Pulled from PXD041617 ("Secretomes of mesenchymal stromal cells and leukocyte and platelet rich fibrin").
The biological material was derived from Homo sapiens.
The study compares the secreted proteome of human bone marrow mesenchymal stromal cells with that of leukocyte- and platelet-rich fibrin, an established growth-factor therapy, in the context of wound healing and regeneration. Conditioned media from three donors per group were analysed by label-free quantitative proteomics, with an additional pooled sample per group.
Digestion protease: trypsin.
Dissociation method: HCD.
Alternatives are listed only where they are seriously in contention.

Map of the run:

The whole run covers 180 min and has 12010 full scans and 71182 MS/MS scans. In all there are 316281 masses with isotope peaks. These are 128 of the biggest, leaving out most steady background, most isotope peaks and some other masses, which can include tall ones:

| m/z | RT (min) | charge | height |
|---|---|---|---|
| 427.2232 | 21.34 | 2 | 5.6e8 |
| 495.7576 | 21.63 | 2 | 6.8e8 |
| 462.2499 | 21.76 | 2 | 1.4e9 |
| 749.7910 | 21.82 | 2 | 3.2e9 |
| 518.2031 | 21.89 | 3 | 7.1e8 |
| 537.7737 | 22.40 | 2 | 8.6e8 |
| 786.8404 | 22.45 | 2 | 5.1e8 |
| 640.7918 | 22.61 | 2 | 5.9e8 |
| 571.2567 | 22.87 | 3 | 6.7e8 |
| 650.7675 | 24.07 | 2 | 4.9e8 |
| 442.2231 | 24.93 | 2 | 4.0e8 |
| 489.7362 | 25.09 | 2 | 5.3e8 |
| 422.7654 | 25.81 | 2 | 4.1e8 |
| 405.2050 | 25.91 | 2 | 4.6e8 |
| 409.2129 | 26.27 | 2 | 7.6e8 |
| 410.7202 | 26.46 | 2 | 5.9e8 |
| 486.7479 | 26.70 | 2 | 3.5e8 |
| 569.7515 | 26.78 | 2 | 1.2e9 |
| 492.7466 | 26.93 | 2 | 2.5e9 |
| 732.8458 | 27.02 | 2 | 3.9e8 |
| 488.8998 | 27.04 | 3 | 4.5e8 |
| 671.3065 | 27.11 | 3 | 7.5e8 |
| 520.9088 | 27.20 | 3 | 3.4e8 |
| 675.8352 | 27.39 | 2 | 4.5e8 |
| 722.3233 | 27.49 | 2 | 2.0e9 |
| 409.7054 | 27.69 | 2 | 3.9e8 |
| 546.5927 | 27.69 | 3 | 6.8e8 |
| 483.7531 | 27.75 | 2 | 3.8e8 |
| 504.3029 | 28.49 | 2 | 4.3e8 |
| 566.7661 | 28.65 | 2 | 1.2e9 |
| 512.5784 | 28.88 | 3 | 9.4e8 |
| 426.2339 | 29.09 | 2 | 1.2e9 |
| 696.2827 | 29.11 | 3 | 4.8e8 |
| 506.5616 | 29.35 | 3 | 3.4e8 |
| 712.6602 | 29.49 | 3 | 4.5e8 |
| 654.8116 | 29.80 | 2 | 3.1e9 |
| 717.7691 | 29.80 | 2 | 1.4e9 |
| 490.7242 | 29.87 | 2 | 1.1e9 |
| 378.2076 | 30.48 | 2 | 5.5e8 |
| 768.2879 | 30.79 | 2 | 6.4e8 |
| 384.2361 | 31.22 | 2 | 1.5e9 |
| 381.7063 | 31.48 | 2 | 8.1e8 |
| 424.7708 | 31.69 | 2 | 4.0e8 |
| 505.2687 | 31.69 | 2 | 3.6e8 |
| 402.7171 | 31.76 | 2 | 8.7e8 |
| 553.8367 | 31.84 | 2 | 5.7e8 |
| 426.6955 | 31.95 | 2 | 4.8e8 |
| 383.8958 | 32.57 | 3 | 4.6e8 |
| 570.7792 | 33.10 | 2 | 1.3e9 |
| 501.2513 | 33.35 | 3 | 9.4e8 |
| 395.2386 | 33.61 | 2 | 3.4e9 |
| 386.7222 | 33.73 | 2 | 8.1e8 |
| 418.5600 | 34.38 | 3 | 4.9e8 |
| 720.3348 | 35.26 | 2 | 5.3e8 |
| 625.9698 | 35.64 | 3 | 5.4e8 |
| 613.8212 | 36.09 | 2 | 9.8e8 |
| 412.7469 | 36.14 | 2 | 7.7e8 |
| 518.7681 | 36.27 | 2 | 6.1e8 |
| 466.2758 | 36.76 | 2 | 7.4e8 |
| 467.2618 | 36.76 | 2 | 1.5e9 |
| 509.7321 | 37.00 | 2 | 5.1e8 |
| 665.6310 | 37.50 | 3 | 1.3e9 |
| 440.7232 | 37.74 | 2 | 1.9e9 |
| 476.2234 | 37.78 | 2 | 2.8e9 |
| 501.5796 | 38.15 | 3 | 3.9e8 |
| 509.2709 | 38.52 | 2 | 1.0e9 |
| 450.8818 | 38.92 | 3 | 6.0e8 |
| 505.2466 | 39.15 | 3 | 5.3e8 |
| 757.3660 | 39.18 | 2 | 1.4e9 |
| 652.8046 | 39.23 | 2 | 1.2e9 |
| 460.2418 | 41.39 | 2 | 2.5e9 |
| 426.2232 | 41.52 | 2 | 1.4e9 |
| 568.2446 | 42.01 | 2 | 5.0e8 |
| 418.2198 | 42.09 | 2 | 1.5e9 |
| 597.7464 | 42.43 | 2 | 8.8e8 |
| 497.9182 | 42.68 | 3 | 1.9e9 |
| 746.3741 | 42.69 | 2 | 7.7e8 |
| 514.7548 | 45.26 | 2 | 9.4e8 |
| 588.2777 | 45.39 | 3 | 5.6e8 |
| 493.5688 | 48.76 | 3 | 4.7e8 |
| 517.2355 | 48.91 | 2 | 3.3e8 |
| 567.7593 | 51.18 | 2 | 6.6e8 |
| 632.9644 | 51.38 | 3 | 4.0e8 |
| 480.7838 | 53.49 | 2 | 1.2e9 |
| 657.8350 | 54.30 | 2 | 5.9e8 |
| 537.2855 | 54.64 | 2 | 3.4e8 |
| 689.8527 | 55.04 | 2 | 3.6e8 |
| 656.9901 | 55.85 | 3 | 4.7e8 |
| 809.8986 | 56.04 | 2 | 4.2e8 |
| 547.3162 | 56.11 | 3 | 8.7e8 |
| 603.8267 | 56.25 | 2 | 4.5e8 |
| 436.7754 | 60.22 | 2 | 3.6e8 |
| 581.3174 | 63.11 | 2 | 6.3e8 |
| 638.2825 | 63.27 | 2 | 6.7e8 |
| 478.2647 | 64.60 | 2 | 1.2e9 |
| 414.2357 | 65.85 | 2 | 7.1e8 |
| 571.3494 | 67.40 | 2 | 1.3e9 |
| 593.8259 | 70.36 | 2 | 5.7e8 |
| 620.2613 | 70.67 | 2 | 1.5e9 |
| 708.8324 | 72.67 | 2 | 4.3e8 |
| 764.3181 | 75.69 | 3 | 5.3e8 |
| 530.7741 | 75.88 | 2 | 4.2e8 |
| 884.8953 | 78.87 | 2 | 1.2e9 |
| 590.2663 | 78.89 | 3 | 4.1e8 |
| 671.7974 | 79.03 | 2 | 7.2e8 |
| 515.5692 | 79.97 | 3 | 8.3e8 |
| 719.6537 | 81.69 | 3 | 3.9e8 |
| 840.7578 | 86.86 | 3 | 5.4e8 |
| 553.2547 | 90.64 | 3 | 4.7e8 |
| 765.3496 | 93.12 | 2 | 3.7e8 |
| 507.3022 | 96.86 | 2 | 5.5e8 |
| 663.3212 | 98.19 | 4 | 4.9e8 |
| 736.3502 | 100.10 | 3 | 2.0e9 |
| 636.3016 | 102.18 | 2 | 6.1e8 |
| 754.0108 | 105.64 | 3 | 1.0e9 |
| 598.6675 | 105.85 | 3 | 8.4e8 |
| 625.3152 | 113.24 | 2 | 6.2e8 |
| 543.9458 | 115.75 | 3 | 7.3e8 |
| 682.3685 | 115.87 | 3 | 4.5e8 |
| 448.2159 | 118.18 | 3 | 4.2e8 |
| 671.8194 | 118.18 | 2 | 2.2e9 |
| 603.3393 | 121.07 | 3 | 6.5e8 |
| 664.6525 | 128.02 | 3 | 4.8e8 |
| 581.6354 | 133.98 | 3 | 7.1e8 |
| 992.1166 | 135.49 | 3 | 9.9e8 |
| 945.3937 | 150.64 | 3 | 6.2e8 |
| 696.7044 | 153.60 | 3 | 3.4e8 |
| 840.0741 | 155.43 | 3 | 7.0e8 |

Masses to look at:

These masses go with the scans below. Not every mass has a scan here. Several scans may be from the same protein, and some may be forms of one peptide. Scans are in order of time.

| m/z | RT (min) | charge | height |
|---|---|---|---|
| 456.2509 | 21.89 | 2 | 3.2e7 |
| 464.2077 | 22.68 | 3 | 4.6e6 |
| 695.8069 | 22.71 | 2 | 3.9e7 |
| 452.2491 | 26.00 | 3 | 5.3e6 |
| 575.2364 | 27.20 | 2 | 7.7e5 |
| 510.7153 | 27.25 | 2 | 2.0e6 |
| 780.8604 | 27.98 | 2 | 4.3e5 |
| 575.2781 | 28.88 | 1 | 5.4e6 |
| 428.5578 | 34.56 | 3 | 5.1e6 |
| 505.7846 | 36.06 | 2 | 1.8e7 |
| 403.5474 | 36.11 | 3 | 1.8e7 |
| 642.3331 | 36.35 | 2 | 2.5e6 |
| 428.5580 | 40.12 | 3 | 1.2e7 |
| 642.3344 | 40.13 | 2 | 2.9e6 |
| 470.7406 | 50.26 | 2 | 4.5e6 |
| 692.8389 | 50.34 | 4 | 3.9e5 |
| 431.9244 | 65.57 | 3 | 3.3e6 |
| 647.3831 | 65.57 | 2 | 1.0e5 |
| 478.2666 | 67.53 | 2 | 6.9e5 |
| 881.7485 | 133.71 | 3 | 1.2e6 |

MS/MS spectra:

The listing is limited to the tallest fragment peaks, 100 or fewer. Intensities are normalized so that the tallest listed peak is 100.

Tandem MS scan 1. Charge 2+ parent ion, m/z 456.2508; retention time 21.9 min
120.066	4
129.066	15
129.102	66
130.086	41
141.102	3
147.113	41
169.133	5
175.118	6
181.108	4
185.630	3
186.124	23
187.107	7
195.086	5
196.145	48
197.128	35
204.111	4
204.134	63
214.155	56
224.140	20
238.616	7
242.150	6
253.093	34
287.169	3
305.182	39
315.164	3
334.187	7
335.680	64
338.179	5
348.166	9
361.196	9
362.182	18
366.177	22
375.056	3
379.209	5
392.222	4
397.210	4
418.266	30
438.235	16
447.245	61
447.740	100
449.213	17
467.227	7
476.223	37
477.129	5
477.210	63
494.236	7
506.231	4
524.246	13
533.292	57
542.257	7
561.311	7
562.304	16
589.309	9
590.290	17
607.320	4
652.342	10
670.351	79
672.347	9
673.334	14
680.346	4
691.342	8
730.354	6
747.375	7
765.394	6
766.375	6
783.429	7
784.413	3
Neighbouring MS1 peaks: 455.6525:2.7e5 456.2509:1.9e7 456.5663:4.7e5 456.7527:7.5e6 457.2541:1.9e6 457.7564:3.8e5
Top candidate: QIHDITGK
Estimated confidence: 99%
Source protein: Fibrinogen gamma chain (FGG, P02679)
Peak labels: 447.740 p-NH3^2 | 670.351 y6 | 129.102 y1-H2O | 335.680 y6^2 | 204.134 y2 | 477.210 b4-NH3 | 447.245 p-H2O^2 | 533.292 y5 | 214.155 a2 | 130.086 y1-NH3 | 147.113 y1 | 305.182 y3 | 476.223 b4-H2O | 253.093 internal HD | 418.266 y4 | 186.124 y2-H2O | 366.177 internal IHD | 224.140 b2-H2O | 362.182 b3-NH3 | 590.290 b5-NH3 | 652.342 y6-H2O | 361.196 b3-H2O | 589.309 b5-H2O | 691.342 b6-NH3 | 494.236 b4 | 187.107 y2-NH3 | 747.375 b7-H2O | 238.616 b4-H2O^2 | 783.429 y7 | 467.227 internal HDIT | 242.150 b2 | 765.394 b7 | 379.209 b3 | 392.222 y7^2 | 607.320 b5 | 287.169 y3-H2O

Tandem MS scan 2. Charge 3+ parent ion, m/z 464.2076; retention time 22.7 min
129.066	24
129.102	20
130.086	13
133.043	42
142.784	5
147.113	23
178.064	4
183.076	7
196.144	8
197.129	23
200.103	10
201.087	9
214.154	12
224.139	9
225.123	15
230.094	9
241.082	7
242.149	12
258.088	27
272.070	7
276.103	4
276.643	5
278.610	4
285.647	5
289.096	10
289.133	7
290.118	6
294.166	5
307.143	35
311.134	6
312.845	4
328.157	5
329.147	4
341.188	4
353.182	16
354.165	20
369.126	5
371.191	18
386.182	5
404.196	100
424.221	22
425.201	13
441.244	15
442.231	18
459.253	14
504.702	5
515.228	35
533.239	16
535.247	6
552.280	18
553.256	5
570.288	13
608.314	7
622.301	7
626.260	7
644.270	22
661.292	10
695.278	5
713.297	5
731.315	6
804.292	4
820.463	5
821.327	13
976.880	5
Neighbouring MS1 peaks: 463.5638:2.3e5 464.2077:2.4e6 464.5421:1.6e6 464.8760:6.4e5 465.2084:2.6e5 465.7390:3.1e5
Top candidate: QLEAQC[Carbamidomethyl]QEPC[Carbamidomethyl]K
Estimated confidence: 99%
Source protein: Fibrinogen gamma chain (FGG, P02679)
Peak labels: 404.196 y3 | 133.043 imm C(cam) | 307.143 y2 | 515.228 y4-H2O | 258.088 internal PC[Carbamidomethyl] | 147.113 y1 | 644.270 y5-NH3 | 424.221 b4-H2O | 354.165 b3-NH3 | 129.102 y1-H2O | 552.280 b5-H2O | 371.191 b3 | 442.231 b4 | 533.239 y4 | 353.182 b3-H2O | 225.123 b2-NH3 | 821.327 y6 | 425.201 b4-NH3 | 130.086 y1-NH3 | 570.288 b5 | 214.154 a2 | 242.149 b2 | 200.103 internal AQ | 289.096 internal QC[Carbamidomethyl] | 661.292 y5 | 224.139 b2-H2O | 201.087 internal EA | 230.094 internal PC[Carbamidomethyl]-CO | 183.076 internal EA-H2O | 289.133 y2-H2O | 290.118 y2-NH3 | 311.134 internal EAQ-H2O | 553.256 b5-NH3 | 386.182 y3-H2O | 713.297 b6-NH3 | 329.147 internal EAQ

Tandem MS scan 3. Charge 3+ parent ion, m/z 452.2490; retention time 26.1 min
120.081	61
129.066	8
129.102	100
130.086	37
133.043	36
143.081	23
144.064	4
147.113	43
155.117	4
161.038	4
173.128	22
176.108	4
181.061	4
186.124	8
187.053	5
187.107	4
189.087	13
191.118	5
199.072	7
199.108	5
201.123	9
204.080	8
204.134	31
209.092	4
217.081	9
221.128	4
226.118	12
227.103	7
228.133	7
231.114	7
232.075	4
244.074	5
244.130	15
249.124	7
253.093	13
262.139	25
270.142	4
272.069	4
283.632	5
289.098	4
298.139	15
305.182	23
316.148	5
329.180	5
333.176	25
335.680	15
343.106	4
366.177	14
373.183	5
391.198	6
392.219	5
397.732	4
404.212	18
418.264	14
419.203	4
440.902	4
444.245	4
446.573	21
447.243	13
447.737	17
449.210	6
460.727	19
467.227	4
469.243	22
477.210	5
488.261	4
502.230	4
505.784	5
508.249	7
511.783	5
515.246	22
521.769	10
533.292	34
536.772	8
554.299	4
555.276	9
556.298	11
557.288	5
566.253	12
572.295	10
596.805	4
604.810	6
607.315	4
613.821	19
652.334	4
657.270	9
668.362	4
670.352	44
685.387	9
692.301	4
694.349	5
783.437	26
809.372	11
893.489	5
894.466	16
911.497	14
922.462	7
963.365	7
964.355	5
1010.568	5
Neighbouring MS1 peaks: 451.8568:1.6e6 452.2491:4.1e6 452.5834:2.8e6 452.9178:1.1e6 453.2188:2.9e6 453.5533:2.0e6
Compared with scan 1, the neutral mass is about 443.24 Da heavier. Recurring here: that scan's y2, y3, y4, y5, y6, y6^2, y7 and y7^2. Shifted by that mass: scan 1's b2 to 685.387 (b6 here).
Top candidate: KDTVQIHDITGK
Estimated confidence: 99%
Source protein: Fibrinogen gamma chain (FGG, P02679)
Peak labels: 129.102 y1-H2O | 670.352 y6 | 147.113 y1 | 130.086 y1-NH3 | 533.292 y5 | 204.134 y2 | 783.437 y7 | 305.182 y3 | 469.243 b8^2 | 446.573 p-NH3^3 | 613.821 y11^2 | 460.727 b8-NH3^2 | 447.737 y8-NH3^2 | 894.466 y8-NH3 | 244.130 b2 | 335.680 y6^2 | 298.139 internal DTV-H2O | 366.177 internal IHD | 911.497 y8 | 418.264 y4 | 447.243 y8-H2O^2 | 189.087 internal DT-CO | 253.093 internal HD | 226.118 b2-H2O | 572.295 b5 | 555.276 b5-NH3 | 201.123 y4-NH3^2 | 217.081 internal DT | 685.387 b6 | 186.124 y2-H2O | 227.103 b2-NH3 | 199.072 internal DT-H2O | 228.133 internal VQ | 604.810 b11^2 | 392.219 y7^2 | 505.784 y9^2 | 316.148 internal DTV | 893.489 y8-H2O | 329.180 internal TVQ | 1010.568 y9 | 668.362 b6-NH3 | 467.227 internal HDIT | 554.299 b5-H2O | 187.107 y2-NH3 | 652.334 y6-H2O | 444.245 b4

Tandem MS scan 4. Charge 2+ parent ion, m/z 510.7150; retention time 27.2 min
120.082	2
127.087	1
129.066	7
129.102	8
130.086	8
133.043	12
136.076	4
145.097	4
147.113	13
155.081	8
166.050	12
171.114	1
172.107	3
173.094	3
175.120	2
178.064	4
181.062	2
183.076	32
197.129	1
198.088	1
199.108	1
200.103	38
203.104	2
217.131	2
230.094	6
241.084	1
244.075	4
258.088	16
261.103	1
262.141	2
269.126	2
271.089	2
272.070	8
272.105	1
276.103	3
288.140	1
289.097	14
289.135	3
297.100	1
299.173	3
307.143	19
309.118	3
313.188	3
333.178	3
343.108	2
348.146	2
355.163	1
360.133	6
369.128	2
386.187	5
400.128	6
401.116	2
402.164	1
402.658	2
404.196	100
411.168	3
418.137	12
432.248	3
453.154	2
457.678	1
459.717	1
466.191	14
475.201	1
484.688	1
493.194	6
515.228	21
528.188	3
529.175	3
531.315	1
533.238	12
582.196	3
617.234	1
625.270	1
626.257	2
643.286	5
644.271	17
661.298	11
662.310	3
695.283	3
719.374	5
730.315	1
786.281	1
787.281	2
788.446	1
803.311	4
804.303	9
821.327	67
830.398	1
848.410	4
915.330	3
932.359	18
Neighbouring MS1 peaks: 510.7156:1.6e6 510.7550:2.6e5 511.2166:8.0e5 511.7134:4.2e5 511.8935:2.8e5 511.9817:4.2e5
Relative to scan 2, the neutral mass is about 370.19 Da lighter. Recurring here: that scan's y1, y2, y3, y4, y5 and y6. Moved by the same mass: scan 2's b5 to 200.103 (b2 here).
Top candidate: AQC[Carbamidomethyl]QEPC[Carbamidomethyl]K
Estimated confidence: 99%
Source protein: Fibrinogen gamma chain (FGG, P02679)
Peak labels: 404.196 y3 | 821.327 y6 | 200.103 b2 | 183.076 b2-NH3 | 515.228 y4-H2O | 307.143 y2 | 932.359 y7-NH3 | 644.271 y5-NH3 | 258.088 internal PC[Carbamidomethyl] | 289.097 internal QC[Carbamidomethyl] | 466.191 y7-H2O^2 | 147.113 y1 | 133.043 imm C(cam) | 418.137 internal C[Carbamidomethyl]QE | 533.238 y4 | 661.298 y5 | 804.303 y6-NH3 | 130.086 y1-NH3 | 129.102 y1-H2O | 400.128 internal C[Carbamidomethyl]QE-H2O | 230.094 internal PC[Carbamidomethyl]-CO | 360.133 b3 | 386.187 y3-H2O | 643.286 y5-H2O | 803.311 y6-H2O | 411.168 y6^2 | 289.135 y2-H2O | 172.107 a2 | 402.658 y6-NH3^2 | 343.108 b3-NH3 | 402.164 y6-H2O^2 | 261.103 internal QC[Carbamidomethyl]-CO | 617.234 b5 | 355.163 internal QEP | 475.201 y7^2

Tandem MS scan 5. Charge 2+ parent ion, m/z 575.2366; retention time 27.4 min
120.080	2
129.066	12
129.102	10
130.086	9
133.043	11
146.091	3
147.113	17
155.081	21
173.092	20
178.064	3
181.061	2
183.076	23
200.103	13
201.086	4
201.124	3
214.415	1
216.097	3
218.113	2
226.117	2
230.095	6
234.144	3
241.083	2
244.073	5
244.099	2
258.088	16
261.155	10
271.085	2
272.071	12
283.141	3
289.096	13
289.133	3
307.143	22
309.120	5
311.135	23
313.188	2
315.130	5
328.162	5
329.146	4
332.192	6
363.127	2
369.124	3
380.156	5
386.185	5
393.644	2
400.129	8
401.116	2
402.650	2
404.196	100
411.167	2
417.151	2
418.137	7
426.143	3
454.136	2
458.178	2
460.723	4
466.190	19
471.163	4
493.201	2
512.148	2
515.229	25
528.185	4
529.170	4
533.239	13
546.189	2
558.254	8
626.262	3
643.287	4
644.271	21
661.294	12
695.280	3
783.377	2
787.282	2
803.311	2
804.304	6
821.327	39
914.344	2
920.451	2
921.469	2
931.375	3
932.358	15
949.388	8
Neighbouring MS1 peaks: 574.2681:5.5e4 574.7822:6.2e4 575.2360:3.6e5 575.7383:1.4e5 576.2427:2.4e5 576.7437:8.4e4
Relative to scan 4, this peptide measures about 129.04 Da heavier. The peaks in common include that scan's y1, y2, y3, y4, y5, y6 and y6^2. Shifted by that mass: scan 4's b2 to 329.146 (b3 here).
Top candidate: EAQC[Carbamidomethyl]QEPC[Carbamidomethyl]K
Estimated confidence: 99%
Source protein: Fibrinogen gamma chain (FGG, P02679)
Peak labels: 404.196 y3 | 821.327 y6 | 515.229 y4-H2O | 183.076 b2-H2O | 311.135 b3-H2O | 307.143 y2 | 644.271 y5-NH3 | 173.092 a2 | 466.190 y7-H2O^2 | 147.113 y1 | 932.358 y7-NH3 | 533.239 y4 | 289.096 internal QC[Carbamidomethyl] | 200.103 internal AQ | 661.294 y5 | 133.043 imm C(cam) | 129.102 y1-H2O | 130.086 y1-NH3 | 949.388 y7 | 400.129 internal C[Carbamidomethyl]QE-H2O | 418.137 internal C[Carbamidomethyl]QE | 804.304 y6-NH3 | 386.185 y3-H2O | 643.287 y5-H2O | 201.086 b2 | 471.163 b4-H2O | 329.146 b3 | 289.133 y2-H2O | 931.375 y7-H2O | 803.311 y6-H2O | 402.650 y6-NH3^2 | 411.167 y6^2

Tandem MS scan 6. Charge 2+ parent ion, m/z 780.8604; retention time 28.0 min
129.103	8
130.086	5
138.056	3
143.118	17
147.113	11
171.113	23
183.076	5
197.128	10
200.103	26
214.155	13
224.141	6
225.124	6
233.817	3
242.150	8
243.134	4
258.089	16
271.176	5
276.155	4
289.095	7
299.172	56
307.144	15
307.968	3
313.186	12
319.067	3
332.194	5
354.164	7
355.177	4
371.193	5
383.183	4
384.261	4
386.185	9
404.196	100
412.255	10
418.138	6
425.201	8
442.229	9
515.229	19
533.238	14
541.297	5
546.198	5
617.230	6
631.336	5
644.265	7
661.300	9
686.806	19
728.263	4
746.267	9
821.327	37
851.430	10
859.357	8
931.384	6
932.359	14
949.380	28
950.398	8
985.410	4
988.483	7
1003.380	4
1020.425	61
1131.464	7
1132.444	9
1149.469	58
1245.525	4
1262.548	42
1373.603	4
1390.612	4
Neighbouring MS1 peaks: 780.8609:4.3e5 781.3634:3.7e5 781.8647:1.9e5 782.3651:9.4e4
Against scan 2, this peptide measures about 170.11 Da heavier. Shared peaks include that scan's y1, y2, y3, y4, y5 and y6. Shifted by that mass: that scan's b2 to 412.255 (b4 here), b3 to 541.297 (b5 here).
Top candidate: VAQLEAQC[Carbamidomethyl]QEPC[Carbamidomethyl]K
Estimated confidence: 99%
Source protein: Fibrinogen gamma chain (FGG, P02679)
Peak labels: 404.196 y3 | 1020.425 y8 | 1149.469 y9 | 299.172 b3 | 1262.548 y10 | 821.327 y6 | 949.380 y7 | 200.103 internal AQ | 171.113 b2 | 515.229 y4-H2O | 686.806 y11-H2O^2 | 143.118 a2 | 258.089 internal PC[Carbamidomethyl] | 307.144 y2 | 533.238 y4 | 932.359 y7-NH3 | 214.155 internal QL-CO | 313.186 internal AQL | 147.113 y1 | 412.255 b4 | 1132.444 y9-NH3 | 442.229 internal AQLE | 661.300 y5 | 386.185 y3-H2O | 242.150 internal QL | 129.103 y1-H2O | 644.265 y5-NH3 | 1131.464 y9-H2O | 289.095 internal QC[Carbamidomethyl] | 418.138 internal C[Carbamidomethyl]QE | 225.124 internal LE-H2O | 931.384 y7-H2O | 541.297 b5 | 546.198 internal QC[Carbamidomethyl]QE | 130.086 y1-NH3 | 371.193 internal QLE | 271.176 a3 | 1390.612 y11 | 384.261 a4 | 1245.525 y10-NH3 | 243.134 internal LE

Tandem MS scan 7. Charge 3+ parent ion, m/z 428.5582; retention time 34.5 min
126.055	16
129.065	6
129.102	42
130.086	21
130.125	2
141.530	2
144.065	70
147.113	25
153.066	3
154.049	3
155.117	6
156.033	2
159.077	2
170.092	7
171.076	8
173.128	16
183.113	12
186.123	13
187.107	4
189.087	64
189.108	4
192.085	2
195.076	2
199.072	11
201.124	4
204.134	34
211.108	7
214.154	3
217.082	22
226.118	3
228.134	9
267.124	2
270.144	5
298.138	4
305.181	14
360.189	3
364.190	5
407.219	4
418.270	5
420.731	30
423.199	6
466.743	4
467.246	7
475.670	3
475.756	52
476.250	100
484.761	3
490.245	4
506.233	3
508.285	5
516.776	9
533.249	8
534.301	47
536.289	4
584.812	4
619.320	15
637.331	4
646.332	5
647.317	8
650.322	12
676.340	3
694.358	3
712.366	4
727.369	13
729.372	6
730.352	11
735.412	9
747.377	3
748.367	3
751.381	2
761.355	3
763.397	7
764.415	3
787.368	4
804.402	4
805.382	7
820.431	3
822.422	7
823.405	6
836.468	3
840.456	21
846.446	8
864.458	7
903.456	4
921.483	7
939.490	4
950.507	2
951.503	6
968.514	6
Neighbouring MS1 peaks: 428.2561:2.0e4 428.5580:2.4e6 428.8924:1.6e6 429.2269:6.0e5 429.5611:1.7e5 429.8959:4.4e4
Relative to scan 3, the neutral mass is about 71.07 Da lighter. Shared peaks include scan 3's y1, y2, y3 and y4.
Top candidate: DTVQIH[Carbamidomethyl]DITGK
Estimated confidence: 60%
Alternatives: DTVQIHD[Carbamidomethyl]ITGK 15%; something else 25%
Source protein: Fibrinogen gamma chain (FGG, P02679), if the peptide is right
Peak labels (best match): 476.250 y8-NH3^2 | 189.087 a2 | 475.756 y8-H2O^2 | 534.301 y9^2 | 129.102 y1-H2O | 204.134 y2 | 420.731 y7^2 | 147.113 y1 | 217.082 b2 | 130.086 y1-NH3 | 840.456 y7 | 305.181 y3 | 727.369 y6 | 186.123 y2-H2O | 199.072 b2-H2O | 228.134 internal VQ | 423.199 internal IH[Carbamidomethyl]D | 968.514 y8 | 364.190 y6^2 | 418.270 y4 | 201.124 y4-NH3^2 | 490.245 b8^2 | 584.812 y10^2 | 187.107 y2-NH3 | 298.138 b3-H2O | 484.761 y8^2 | 751.381 b6 | 950.507 y8-H2O | 159.077 internal TG

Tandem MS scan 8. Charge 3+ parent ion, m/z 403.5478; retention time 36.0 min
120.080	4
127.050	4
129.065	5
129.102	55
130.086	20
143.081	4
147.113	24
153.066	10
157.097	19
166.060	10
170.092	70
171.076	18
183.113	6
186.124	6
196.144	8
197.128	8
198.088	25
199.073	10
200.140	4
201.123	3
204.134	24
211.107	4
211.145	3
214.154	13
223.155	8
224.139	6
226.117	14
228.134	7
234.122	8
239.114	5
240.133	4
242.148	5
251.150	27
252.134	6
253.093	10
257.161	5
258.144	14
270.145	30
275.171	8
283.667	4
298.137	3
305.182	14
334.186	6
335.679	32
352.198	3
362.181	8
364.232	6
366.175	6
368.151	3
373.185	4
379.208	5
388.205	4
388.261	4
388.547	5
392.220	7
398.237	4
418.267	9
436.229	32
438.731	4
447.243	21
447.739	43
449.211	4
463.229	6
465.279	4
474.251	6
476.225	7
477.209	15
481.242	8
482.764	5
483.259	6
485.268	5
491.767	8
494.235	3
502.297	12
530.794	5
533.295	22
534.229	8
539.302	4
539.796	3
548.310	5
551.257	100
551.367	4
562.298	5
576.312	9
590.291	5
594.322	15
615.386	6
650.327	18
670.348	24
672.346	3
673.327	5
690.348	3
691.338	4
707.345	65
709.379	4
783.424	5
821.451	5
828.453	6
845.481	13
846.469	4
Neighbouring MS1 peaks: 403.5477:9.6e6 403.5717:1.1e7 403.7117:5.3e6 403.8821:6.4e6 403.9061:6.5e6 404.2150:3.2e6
Top candidate: DT[Dehydrated]VQIHDITGK
Estimated confidence: 50%
Alternatives: D[Dehydrated]TVQIHDITGK 35%; something else 15%
Source protein: Fibrinogen gamma chain (FGG, P02679), if the peptide is right
Peak labels (best match): 129.102 y1-H2O | 447.739 y8-NH3^2 | 335.679 y6^2 | 270.145 a3 | 204.134 y2 | 147.113 y1 | 670.348 y6 | 533.295 y5 | 447.243 y8-H2O^2 | 130.086 y1-NH3 | 171.076 a2 | 258.144 y5-H2O^2 | 305.182 y3 | 199.073 b2 | 418.267 y4 | 392.220 y7^2 | 366.175 internal IHD | 186.124 y2-H2O | 379.208 internal QIH | 783.424 y7 | 494.235 internal QIHD | 201.123 y4-NH3^2 | 298.137 b3

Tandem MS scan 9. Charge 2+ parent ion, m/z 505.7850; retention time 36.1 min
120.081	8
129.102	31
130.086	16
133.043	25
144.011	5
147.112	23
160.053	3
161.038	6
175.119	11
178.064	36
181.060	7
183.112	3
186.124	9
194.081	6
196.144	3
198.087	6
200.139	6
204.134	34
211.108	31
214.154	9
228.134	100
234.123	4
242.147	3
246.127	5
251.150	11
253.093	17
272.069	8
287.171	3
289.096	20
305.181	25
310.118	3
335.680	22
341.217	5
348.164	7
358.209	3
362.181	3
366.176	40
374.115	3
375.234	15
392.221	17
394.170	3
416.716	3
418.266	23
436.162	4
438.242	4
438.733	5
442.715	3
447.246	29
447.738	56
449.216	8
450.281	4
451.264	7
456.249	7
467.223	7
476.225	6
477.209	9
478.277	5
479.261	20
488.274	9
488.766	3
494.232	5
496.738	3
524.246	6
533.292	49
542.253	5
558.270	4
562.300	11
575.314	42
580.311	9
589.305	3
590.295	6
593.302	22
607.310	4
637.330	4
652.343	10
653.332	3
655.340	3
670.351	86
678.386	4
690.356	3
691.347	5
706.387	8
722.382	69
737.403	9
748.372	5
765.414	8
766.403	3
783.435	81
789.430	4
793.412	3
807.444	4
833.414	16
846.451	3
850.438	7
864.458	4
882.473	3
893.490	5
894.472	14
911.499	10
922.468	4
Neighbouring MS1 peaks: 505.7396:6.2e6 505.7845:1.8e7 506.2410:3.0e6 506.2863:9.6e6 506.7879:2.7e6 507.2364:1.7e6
Against scan 1, the neutral mass is about 99.07 Da heavier. Recurring here: scan 1's y2, y3, y4, y5, y6, y6^2, y7 and y7^2. Moved by the same mass: that scan's b2 to 341.217 (b3 here), b3 to 478.277 (b4 here), b4 to 593.302 (b5 here), b5 to 706.387 (b6 here), b7 to 864.458 (b8 here).
Top candidate: VQIHDITGK
Estimated confidence: 99%
Source protein: Fibrinogen gamma chain (FGG, P02679)
Peak labels: 228.134 b2 | 670.351 y6 | 783.435 y7 | 447.738 y8-NH3^2 | 533.292 y5 | 366.176 internal IHD | 204.134 y2 | 211.108 b2-NH3 | 129.102 y1-H2O | 447.246 y8-H2O^2 | 305.181 y3 | 418.266 y4 | 147.112 y1 | 593.302 b5 | 335.680 y6^2 | 479.261 internal IHDI | 392.221 y7^2 | 253.093 internal HD | 130.086 y1-NH3 | 894.472 y8-NH3 | 251.150 internal IH | 911.499 y8 | 652.343 y6-H2O | 186.124 y2-H2O | 706.387 b6 | 456.249 y8^2 | 467.223 internal HDIT | 200.139 a2 | 478.277 b4 | 893.490 y8-H2O | 494.232 internal QIHD | 341.217 b3 | 864.458 b8 | 450.281 a4 | 789.430 b7-H2O | 287.171 y3-H2O | 766.403 y7-NH3 | 846.451 b8-H2O

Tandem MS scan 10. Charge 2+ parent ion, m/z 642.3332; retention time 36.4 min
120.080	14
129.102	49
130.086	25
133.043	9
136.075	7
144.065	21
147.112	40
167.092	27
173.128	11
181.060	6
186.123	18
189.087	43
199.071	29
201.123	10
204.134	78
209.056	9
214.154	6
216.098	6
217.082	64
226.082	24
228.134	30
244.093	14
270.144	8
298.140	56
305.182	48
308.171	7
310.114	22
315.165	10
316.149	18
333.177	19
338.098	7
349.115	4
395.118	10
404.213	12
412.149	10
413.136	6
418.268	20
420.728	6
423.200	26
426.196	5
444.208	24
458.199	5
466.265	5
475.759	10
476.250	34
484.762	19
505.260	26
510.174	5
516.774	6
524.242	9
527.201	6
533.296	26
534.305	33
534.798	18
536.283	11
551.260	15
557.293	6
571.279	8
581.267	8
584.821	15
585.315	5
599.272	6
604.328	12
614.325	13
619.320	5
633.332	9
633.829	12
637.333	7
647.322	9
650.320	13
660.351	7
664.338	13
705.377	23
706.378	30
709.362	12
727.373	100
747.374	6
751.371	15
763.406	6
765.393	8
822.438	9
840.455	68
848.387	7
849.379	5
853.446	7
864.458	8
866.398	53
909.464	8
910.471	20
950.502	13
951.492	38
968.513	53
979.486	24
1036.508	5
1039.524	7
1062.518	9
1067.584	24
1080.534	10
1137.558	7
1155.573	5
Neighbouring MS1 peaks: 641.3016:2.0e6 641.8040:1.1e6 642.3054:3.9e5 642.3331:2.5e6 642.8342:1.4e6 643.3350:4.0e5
Compared with scan 3, the neutral mass is about 71.07 Da lighter. The peaks in common include scan 3's y1, y2, y3, y4 and y5.
Top candidate: DTVQIH[Carbamidomethyl]DITGK
Estimated confidence: 75%
Alternatives: something else 25%
Source protein: Fibrinogen gamma chain (FGG, P02679), if the peptide is right
Peak labels: 727.373 y6 | 204.134 y2 | 840.455 y7 | 217.082 b2 | 298.140 b3-H2O | 866.398 b7 | 968.513 y8 | 129.102 y1-H2O | 305.182 y3 | 189.087 a2 | 147.112 y1 | 951.492 y8-NH3 | 476.250 y8-NH3^2 | 228.134 internal VQ | 199.071 b2-H2O | 533.296 y5 | 423.200 internal IH[Carbamidomethyl]D | 130.086 y1-NH3 | 444.208 b4 | 979.486 b8 | 1067.584 y9 | 310.114 internal H[Carbamidomethyl]D | 418.268 y4 | 484.762 y8^2 | 316.149 b3 | 186.123 y2-H2O | 751.371 b6 | 551.260 internal QIH[Carbamidomethyl]D | 584.821 y10^2 | 950.502 y8-H2O | 709.362 y6-H2O | 633.829 p-H2O^2 iso1 | 173.128 internal TV-CO | 536.283 internal IH[Carbamidomethyl]DI | 475.759 y8-H2O^2 | 1080.534 b9 | 201.123 internal TV | 524.242 internal H[Carbamidomethyl]DIT | 1062.518 b9-H2O | 633.332 p-H2O^2 | 822.438 y7-H2O | 308.171 internal IH[Carbamidomethyl] | 848.387 b7-H2O | 1137.558 b10 | 557.293 b5 | 420.728 y7^2 | 426.196 b4-H2O | 849.379 b7-NH3

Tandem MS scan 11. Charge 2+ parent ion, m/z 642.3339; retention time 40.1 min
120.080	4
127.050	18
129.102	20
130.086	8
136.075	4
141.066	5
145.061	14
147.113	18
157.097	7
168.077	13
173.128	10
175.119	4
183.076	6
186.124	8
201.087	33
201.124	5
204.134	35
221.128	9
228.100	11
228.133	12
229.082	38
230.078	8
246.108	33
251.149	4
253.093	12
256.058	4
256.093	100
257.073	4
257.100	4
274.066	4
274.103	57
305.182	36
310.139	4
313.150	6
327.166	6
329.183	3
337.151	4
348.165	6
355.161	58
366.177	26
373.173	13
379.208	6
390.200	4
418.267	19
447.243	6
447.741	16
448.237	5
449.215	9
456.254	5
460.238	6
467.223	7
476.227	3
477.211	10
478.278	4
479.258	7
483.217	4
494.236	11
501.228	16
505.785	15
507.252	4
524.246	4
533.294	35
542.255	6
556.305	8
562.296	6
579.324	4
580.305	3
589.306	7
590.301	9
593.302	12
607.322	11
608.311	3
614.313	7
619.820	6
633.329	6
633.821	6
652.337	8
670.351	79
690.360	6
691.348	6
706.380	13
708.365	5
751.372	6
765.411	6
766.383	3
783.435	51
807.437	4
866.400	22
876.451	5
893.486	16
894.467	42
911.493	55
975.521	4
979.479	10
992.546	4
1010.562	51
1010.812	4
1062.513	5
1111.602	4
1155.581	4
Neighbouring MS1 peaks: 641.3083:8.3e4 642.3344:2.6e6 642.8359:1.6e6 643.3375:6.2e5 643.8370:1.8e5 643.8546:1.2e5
Relative to scan 3, the neutral mass is about 71.07 Da lighter. Shared peaks include scan 3's y3, y4, y5, y6, y7, y8, y9 and y9^2. Shifted by that mass: scan 3's b4 to 373.173 (b3 here), b5 to 501.228 (b4 here), b6 to 614.313 (b5 here).
Top candidate: [Carbamidomethyl]-DTVQIHDITGK
Estimated confidence: 85%
Alternatives: D[Carbamidomethyl]TVQIHDITGK 5%
Source protein: Fibrinogen gamma chain (FGG, P02679)
Peak labels (best match): 256.093 b2-H2O | 670.351 y6 | 355.161 b3-H2O | 274.103 b2 | 911.493 y8 | 1010.562 y9 | 783.435 y7 | 894.467 y8-NH3 | 305.182 y3 | 533.294 y5 | 204.134 y2 | 246.108 a2 | 366.177 internal IHD | 866.400 b7 | 129.102 y1-H2O | 418.267 y4 | 147.113 y1 | 893.486 y8-H2O | 447.741 y8-NH3^2 | 501.228 b4 | 505.785 y9^2 | 145.061 a1 | 373.173 b3 | 228.133 internal VQ | 253.093 internal HD | 494.236 internal QIHD | 173.128 internal TV-CO | 979.479 b8 | 556.305 y10^2 | 652.337 y6-H2O | 130.086 y1-NH3 | 186.124 y2-H2O | 467.223 internal HDIT | 479.258 internal IHDI | 614.313 b5 | 633.821 p-NH3^2 | 447.243 y8-H2O^2 | 633.329 p-H2O^2 | 327.166 y6-NH3^2 | 379.208 internal QIH | 751.372 b6 | 1062.513 b9-H2O | 201.124 internal TV | 456.254 y8^2 | 483.217 b4-H2O | 251.149 internal IH | 992.546 y9-H2O | 1111.602 y10 | 478.278 internal VQIH | 329.183 internal TVQ

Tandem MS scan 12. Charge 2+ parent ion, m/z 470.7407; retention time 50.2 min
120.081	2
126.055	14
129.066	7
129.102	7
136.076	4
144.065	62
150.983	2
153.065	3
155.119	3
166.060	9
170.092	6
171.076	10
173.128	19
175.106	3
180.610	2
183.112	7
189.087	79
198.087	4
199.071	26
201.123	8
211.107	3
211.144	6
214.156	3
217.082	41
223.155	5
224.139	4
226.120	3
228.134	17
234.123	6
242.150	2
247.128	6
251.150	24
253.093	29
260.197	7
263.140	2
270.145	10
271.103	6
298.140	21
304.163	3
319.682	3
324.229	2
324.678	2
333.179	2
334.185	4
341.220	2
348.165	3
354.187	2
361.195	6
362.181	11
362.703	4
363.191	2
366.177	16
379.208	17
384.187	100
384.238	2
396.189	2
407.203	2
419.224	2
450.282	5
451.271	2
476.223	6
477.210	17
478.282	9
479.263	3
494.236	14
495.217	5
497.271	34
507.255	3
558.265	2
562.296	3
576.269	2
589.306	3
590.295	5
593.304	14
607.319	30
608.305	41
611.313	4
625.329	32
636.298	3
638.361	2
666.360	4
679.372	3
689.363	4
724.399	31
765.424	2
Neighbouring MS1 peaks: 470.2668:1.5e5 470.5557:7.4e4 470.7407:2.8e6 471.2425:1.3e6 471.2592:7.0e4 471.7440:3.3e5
Top candidate: DTVQIHDI
Estimated confidence: 99%
Source protein: Fibrinogen gamma chain (FGG, P02679)
Peak labels: 384.187 y3 | 189.087 a2 | 217.082 b2 | 608.305 y5-NH3 | 497.271 y4 | 625.329 y5 | 724.399 y6 | 607.319 y5-H2O | 253.093 internal HD | 199.071 b2-H2O | 251.150 internal IH | 298.140 b3-H2O | 173.128 internal TV-CO | 379.208 internal QIH | 228.134 internal VQ | 366.177 y3-H2O | 494.236 internal QIHD | 201.123 internal TV | 183.112 internal TV-H2O | 247.128 y2 | 223.155 internal IH-CO | 362.703 y6^2 | 479.263 y4-H2O | 304.163 y5-H2O^2 | 214.156 internal QI-CO | 341.220 internal VQI | 396.189 b7-H2O^2 | 354.187 y6-NH3^2 | 242.150 internal QI

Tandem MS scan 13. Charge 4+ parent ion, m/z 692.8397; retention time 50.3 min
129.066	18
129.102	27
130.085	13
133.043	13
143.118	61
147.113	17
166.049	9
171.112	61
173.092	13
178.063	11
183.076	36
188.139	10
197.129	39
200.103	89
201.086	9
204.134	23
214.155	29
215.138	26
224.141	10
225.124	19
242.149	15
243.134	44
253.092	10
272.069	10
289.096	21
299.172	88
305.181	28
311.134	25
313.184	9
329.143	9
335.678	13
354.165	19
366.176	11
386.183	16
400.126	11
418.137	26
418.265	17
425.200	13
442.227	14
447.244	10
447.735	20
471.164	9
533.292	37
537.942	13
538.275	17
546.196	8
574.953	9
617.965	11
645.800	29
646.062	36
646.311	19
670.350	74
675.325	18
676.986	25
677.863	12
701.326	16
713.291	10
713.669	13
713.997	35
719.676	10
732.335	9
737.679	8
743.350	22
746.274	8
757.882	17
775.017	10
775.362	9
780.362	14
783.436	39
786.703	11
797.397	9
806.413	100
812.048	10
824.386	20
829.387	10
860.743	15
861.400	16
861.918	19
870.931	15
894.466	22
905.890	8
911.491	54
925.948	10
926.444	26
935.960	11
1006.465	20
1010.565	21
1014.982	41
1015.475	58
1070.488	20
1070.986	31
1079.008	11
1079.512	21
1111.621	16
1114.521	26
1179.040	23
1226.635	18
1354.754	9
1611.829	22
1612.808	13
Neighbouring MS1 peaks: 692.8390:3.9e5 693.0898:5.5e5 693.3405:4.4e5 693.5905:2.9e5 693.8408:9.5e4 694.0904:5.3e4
Compared with scan 6, this peptide measures about 1207.62 Da heavier. Recurring here: scan 6's b2, b3 and y1. Shifted by that mass: that scan's y3 to 1611.829 (y14 here).
Top candidate: VAQLEAQC[Carbamidomethyl]QEPC[Carbamidomethyl]KDTVQIHDITGK
Estimated confidence: 99%
Source protein: Fibrinogen gamma chain (FGG, P02679)
Peak labels: 806.413 y14^2 | 200.103 internal AQ | 299.172 b3 | 670.350 y6 | 143.118 a2 | 171.112 b2 | 1015.475 y17^2 iso1 | 911.491 y8 | 243.134 internal LE | 1014.982 y17^2 | 197.129 internal IT-H2O | 783.436 y7 | 533.292 y5 | 183.076 internal EA-H2O | 1070.986 y18-NH3^2 iso1 | 214.155 internal QL-CO | 305.181 y3 | 129.102 y1-H2O | 1114.521 y19^2 | 418.137 internal C[Carbamidomethyl]QE | 926.444 y16-NH3^2 | 215.138 internal IT | 311.134 internal EAQ-H2O | 676.986 y17^3 | 204.134 y2 | 1179.040 y20^2 | 1611.829 y14 | 743.350 y19^3 | 894.466 y8-NH3 | 289.096 internal QC[Carbamidomethyl] | 1010.565 y9 | 1079.512 y18^2 iso1 | 1070.488 y18-NH3^2 | 447.735 y8-NH3^2 | 1006.465 y17-NH3^2 | 861.918 y15-H2O^2 | 225.124 internal LE-H2O | 1226.635 y11 | 418.265 y4 | 538.275 y14^3 iso1 | 757.882 y13^2 | 147.113 y1 | 1111.621 y10 | 386.183 internal PC[Carbamidomethyl]K | 701.326 internal PC[Carbamidomethyl]KDTV | 242.149 internal QL | 870.931 y15^2 | 442.227 internal AQLE | 133.043 imm C(cam) | 537.942 y14^3 | 130.085 y1-NH3 | 173.092 internal EA-CO | 335.678 y6^2 | 677.863 y12^2 | 400.126 internal C[Carbamidomethyl]QE-H2O | 1079.008 y18^2 | 366.176 internal IHD | 719.676 y18^3 | 925.948 y16-H2O^2 | 447.244 y8-H2O^2 | 253.092 internal HD | 313.184 internal AQL | 201.086 internal EA | 329.143 internal EAQ | 797.397 y14-H2O^2 | 546.196 internal QC[Carbamidomethyl]QE

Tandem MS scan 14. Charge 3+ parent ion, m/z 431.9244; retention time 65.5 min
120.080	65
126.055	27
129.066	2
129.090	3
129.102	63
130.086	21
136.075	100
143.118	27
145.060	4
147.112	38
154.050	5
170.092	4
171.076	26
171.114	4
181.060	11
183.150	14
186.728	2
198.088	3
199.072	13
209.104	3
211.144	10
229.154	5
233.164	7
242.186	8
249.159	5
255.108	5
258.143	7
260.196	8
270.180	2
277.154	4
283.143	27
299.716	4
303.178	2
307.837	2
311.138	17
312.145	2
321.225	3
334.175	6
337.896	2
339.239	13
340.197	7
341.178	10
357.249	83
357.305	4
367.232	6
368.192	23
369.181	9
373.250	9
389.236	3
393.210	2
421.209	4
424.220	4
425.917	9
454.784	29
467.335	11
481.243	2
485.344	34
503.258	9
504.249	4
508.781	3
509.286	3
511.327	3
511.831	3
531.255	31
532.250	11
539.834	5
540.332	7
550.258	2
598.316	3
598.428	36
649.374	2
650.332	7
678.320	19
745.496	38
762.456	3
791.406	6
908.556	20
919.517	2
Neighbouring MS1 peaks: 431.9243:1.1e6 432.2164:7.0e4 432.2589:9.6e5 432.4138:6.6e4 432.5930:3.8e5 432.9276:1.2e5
Top candidate: QSGLYFIKPLK
Estimated confidence: 99%
Source protein: Fibrinogen gamma chain (FGG, P02679)
Peak labels: 136.075 imm Y | 357.249 y3 | 120.080 imm F | 129.102 y1-H2O | 745.496 y6 | 147.112 y1 | 598.428 y5 | 485.344 y4 | 531.255 b5-H2O | 454.784 y7^2 | 143.118 internal GL-CO | 283.143 internal YF-CO | 368.192 b4-H2O | 130.086 y1-NH3 | 908.556 y7 | 678.320 b6-H2O | 311.138 internal YF | 183.150 internal PL-CO | 199.072 b2-NH3 | 339.239 y3-H2O | 467.335 y4-H2O | 211.144 internal PL | 425.917 p-H2O^3 | 373.250 y6^2 | 369.181 b4-NH3 | 242.186 y2-H2O | 260.196 y2 | 258.143 internal SGL | 540.332 y9^2 iso1 | 791.406 b7-H2O | 334.175 internal GLY | 255.108 b3-H2O | 249.159 internal LY-CO | 539.834 y9^2 | 145.060 internal SG | 277.154 internal LY | 171.114 internal GL | 421.209 internal SGLY | 299.716 y5^2 | 424.220 internal LYF | 511.831 y8^2 iso1 | 511.327 y8^2 | 509.286 b9-H2O^2 iso1 | 389.236 y10^3 | 198.088 b2-H2O | 508.781 b9-H2O^2 | 481.243 internal GLYF

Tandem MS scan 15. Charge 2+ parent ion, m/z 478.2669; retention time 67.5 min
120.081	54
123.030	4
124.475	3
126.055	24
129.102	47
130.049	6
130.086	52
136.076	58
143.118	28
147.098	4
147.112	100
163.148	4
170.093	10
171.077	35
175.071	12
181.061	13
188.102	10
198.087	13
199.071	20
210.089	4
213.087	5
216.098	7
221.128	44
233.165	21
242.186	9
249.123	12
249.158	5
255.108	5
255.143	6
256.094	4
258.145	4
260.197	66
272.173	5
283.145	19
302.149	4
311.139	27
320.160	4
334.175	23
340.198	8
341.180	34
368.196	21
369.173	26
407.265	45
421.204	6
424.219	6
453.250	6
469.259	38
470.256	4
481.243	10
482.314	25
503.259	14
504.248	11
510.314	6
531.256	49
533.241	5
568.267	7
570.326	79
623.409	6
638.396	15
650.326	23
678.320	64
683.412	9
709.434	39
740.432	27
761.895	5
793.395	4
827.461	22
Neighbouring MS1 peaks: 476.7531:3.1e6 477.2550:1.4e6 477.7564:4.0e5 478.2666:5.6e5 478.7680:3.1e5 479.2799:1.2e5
Compared with scan 14, the neutral mass is about 338.23 Da lighter. Recurring here: scan 14's y1 and y2. Shifted by that mass: scan 14's y6 to 407.265 (y3 here), y7 to 570.326 (y4 here).
Top candidate: QSGLYFIK
Estimated confidence: 99%
Source protein: Fibrinogen gamma chain (FGG, P02679)
Peak labels: 147.112 y1 | 570.326 y4 | 260.197 y2 | 678.320 b6-H2O | 136.076 imm Y | 120.081 imm F | 130.086 y1-NH3 | 531.256 b5-H2O | 129.102 y1-H2O | 407.265 y3 | 469.259 p-H2O^2 | 311.139 internal YF | 740.432 y6 | 369.173 b4-NH3 | 334.175 internal GLY | 827.461 y7 | 368.196 b4-H2O | 199.071 b2-NH3 | 283.145 internal YF-CO | 198.087 b2-H2O | 188.102 a2 | 481.243 internal GLYF | 242.186 y2-H2O | 683.412 y5 | 216.098 b2 | 424.219 internal LYF | 421.204 internal SGLY | 255.108 b3-H2O | 256.094 b3-NH3 | 258.145 internal SGL

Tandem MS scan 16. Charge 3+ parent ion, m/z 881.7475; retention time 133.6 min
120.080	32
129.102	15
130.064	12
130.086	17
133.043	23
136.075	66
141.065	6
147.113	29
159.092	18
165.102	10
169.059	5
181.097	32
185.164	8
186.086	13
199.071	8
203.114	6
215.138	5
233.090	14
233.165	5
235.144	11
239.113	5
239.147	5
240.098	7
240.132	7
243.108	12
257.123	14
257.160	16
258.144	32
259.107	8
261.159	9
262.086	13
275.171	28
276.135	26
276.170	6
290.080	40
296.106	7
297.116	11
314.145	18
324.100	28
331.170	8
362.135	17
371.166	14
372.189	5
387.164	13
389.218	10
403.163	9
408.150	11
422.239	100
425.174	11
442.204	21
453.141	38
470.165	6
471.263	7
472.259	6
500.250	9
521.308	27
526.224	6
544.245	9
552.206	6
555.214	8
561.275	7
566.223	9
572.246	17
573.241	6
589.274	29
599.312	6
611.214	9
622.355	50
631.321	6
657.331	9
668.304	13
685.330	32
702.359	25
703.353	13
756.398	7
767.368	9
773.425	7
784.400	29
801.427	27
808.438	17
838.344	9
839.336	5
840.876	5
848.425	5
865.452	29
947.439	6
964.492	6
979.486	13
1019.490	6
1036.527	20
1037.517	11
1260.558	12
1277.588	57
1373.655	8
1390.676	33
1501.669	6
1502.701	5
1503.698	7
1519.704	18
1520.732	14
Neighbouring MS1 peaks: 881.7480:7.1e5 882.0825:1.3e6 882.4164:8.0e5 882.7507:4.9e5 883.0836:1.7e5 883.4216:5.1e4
Top candidate: ANQQFLVYC[Carbamidomethyl]EID[Dehydrated]GSGNGWTVFQK
Estimated confidence: 45%
Alternatives: ANQQFLVYC[Carbamidomethyl]EIDGS[Dehydrated]GNGWTVFQK 45%
Source protein: Fibrinogen gamma chain (FGG, P02679)
Peak labels (best match): 422.239 y3 | 136.075 imm Y | 1277.588 y12 | 622.355 y5 | 290.080 internal C[Carbamidomethyl]E | 453.141 internal YC[Carbamidomethyl]E | 1390.676 y13 | 120.080 imm F | 685.330 b6-NH3 | 258.144 y2-NH3 | 865.452 y7 | 147.113 y1 | 784.400 b7-NH3 | 589.274 b5 | 275.171 y2 | 324.100 internal YC[Carbamidomethyl] | 801.427 b7 | 521.308 y4 | 276.135 internal QF | 702.359 b6 | 133.043 imm C(cam) | 442.204 b4 | 1036.527 y9 | 159.092 imm W | 314.145 b3 | 1519.704 y14 | 130.086 y1-NH3 | 808.438 y6 | 572.246 b5-NH3 | 257.160 y2-H2O | 129.102 y1-H2O | 257.123 internal QQ | 371.166 internal NQQ | 186.086 b2 | 262.086 internal C[Carbamidomethyl]E-CO | 979.486 y8 | 1260.558 y12-NH3 | 243.108 internal NQ | 425.174 b4-NH3 | 297.116 b3-NH3 | 389.218 internal QFL | 261.159 y4^2 | 403.163 internal C[Carbamidomethyl]EI | 1373.655 y13-NH3 | 296.106 internal YC[Carbamidomethyl]-CO | 561.275 a5 | 964.492 b8 | 1019.490 y9-NH3 | 203.114 y3-NH3^2 | 169.059 b2-NH3 | 848.425 y7-NH3

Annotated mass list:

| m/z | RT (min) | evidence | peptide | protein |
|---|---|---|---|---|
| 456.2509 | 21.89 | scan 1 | QIHDITGK | FGG |
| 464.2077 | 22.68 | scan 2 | QLEAQC[Carbamidomethyl]QEPC[Carbamidomethyl]K | FGG |
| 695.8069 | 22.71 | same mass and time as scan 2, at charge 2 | QLEAQC[Carbamidomethyl]QEPC[Carbamidomethyl]K | FGG |
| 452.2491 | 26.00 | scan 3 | KDTVQIHDITGK | FGG |
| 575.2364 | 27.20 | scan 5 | EAQC[Carbamidomethyl]QEPC[Carbamidomethyl]K | FGG |
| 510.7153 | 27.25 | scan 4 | AQC[Carbamidomethyl]QEPC[Carbamidomethyl]K | FGG |
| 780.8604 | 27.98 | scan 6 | VAQLEAQC[Carbamidomethyl]QEPC[Carbamidomethyl]K | FGG |
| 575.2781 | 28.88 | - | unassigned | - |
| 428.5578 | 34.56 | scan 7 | DTVQIH[Carbamidomethyl]DITGK (uncertain) | FGG, if the peptide is right |
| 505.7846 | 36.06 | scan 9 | VQIHDITGK | FGG |
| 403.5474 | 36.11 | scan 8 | DT[Dehydrated]VQIHDITGK (only a guess) | FGG, if the peptide is right |
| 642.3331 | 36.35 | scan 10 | DTVQIH[Carbamidomethyl]DITGK (uncertain) | FGG, if the peptide is right |
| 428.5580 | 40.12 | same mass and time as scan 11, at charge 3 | [Carbamidomethyl]-DTVQIHDITGK (site uncertain) | FGG |
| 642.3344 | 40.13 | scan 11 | [Carbamidomethyl]-DTVQIHDITGK (site uncertain) | FGG |
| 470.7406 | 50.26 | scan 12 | DTVQIHDI | FGG |
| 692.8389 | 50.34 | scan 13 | VAQLEAQC[Carbamidomethyl]QEPC[Carbamidomethyl]KDTVQIHDITGK | FGG |
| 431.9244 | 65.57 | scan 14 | QSGLYFIKPLK | FGG |
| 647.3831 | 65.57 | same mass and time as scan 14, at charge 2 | QSGLYFIKPLK | FGG |
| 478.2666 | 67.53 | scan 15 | QSGLYFIK | FGG |
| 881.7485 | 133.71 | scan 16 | ANQQFLVYC[Carbamidomethyl]EID[Dehydrated]GSGNGWTVFQK (site uncertain) | FGG |

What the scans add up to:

- Scans 1, 2, 3, 4, 5, 6, 9, 11, 12, 13, 14, 15 and 16: 13 peptides of Fibrinogen gamma chain (FGG, P02679). These scans cover residues 154-177 and 189-222 of its 453 residues. Scans 7, 8 and 10 may belong here too.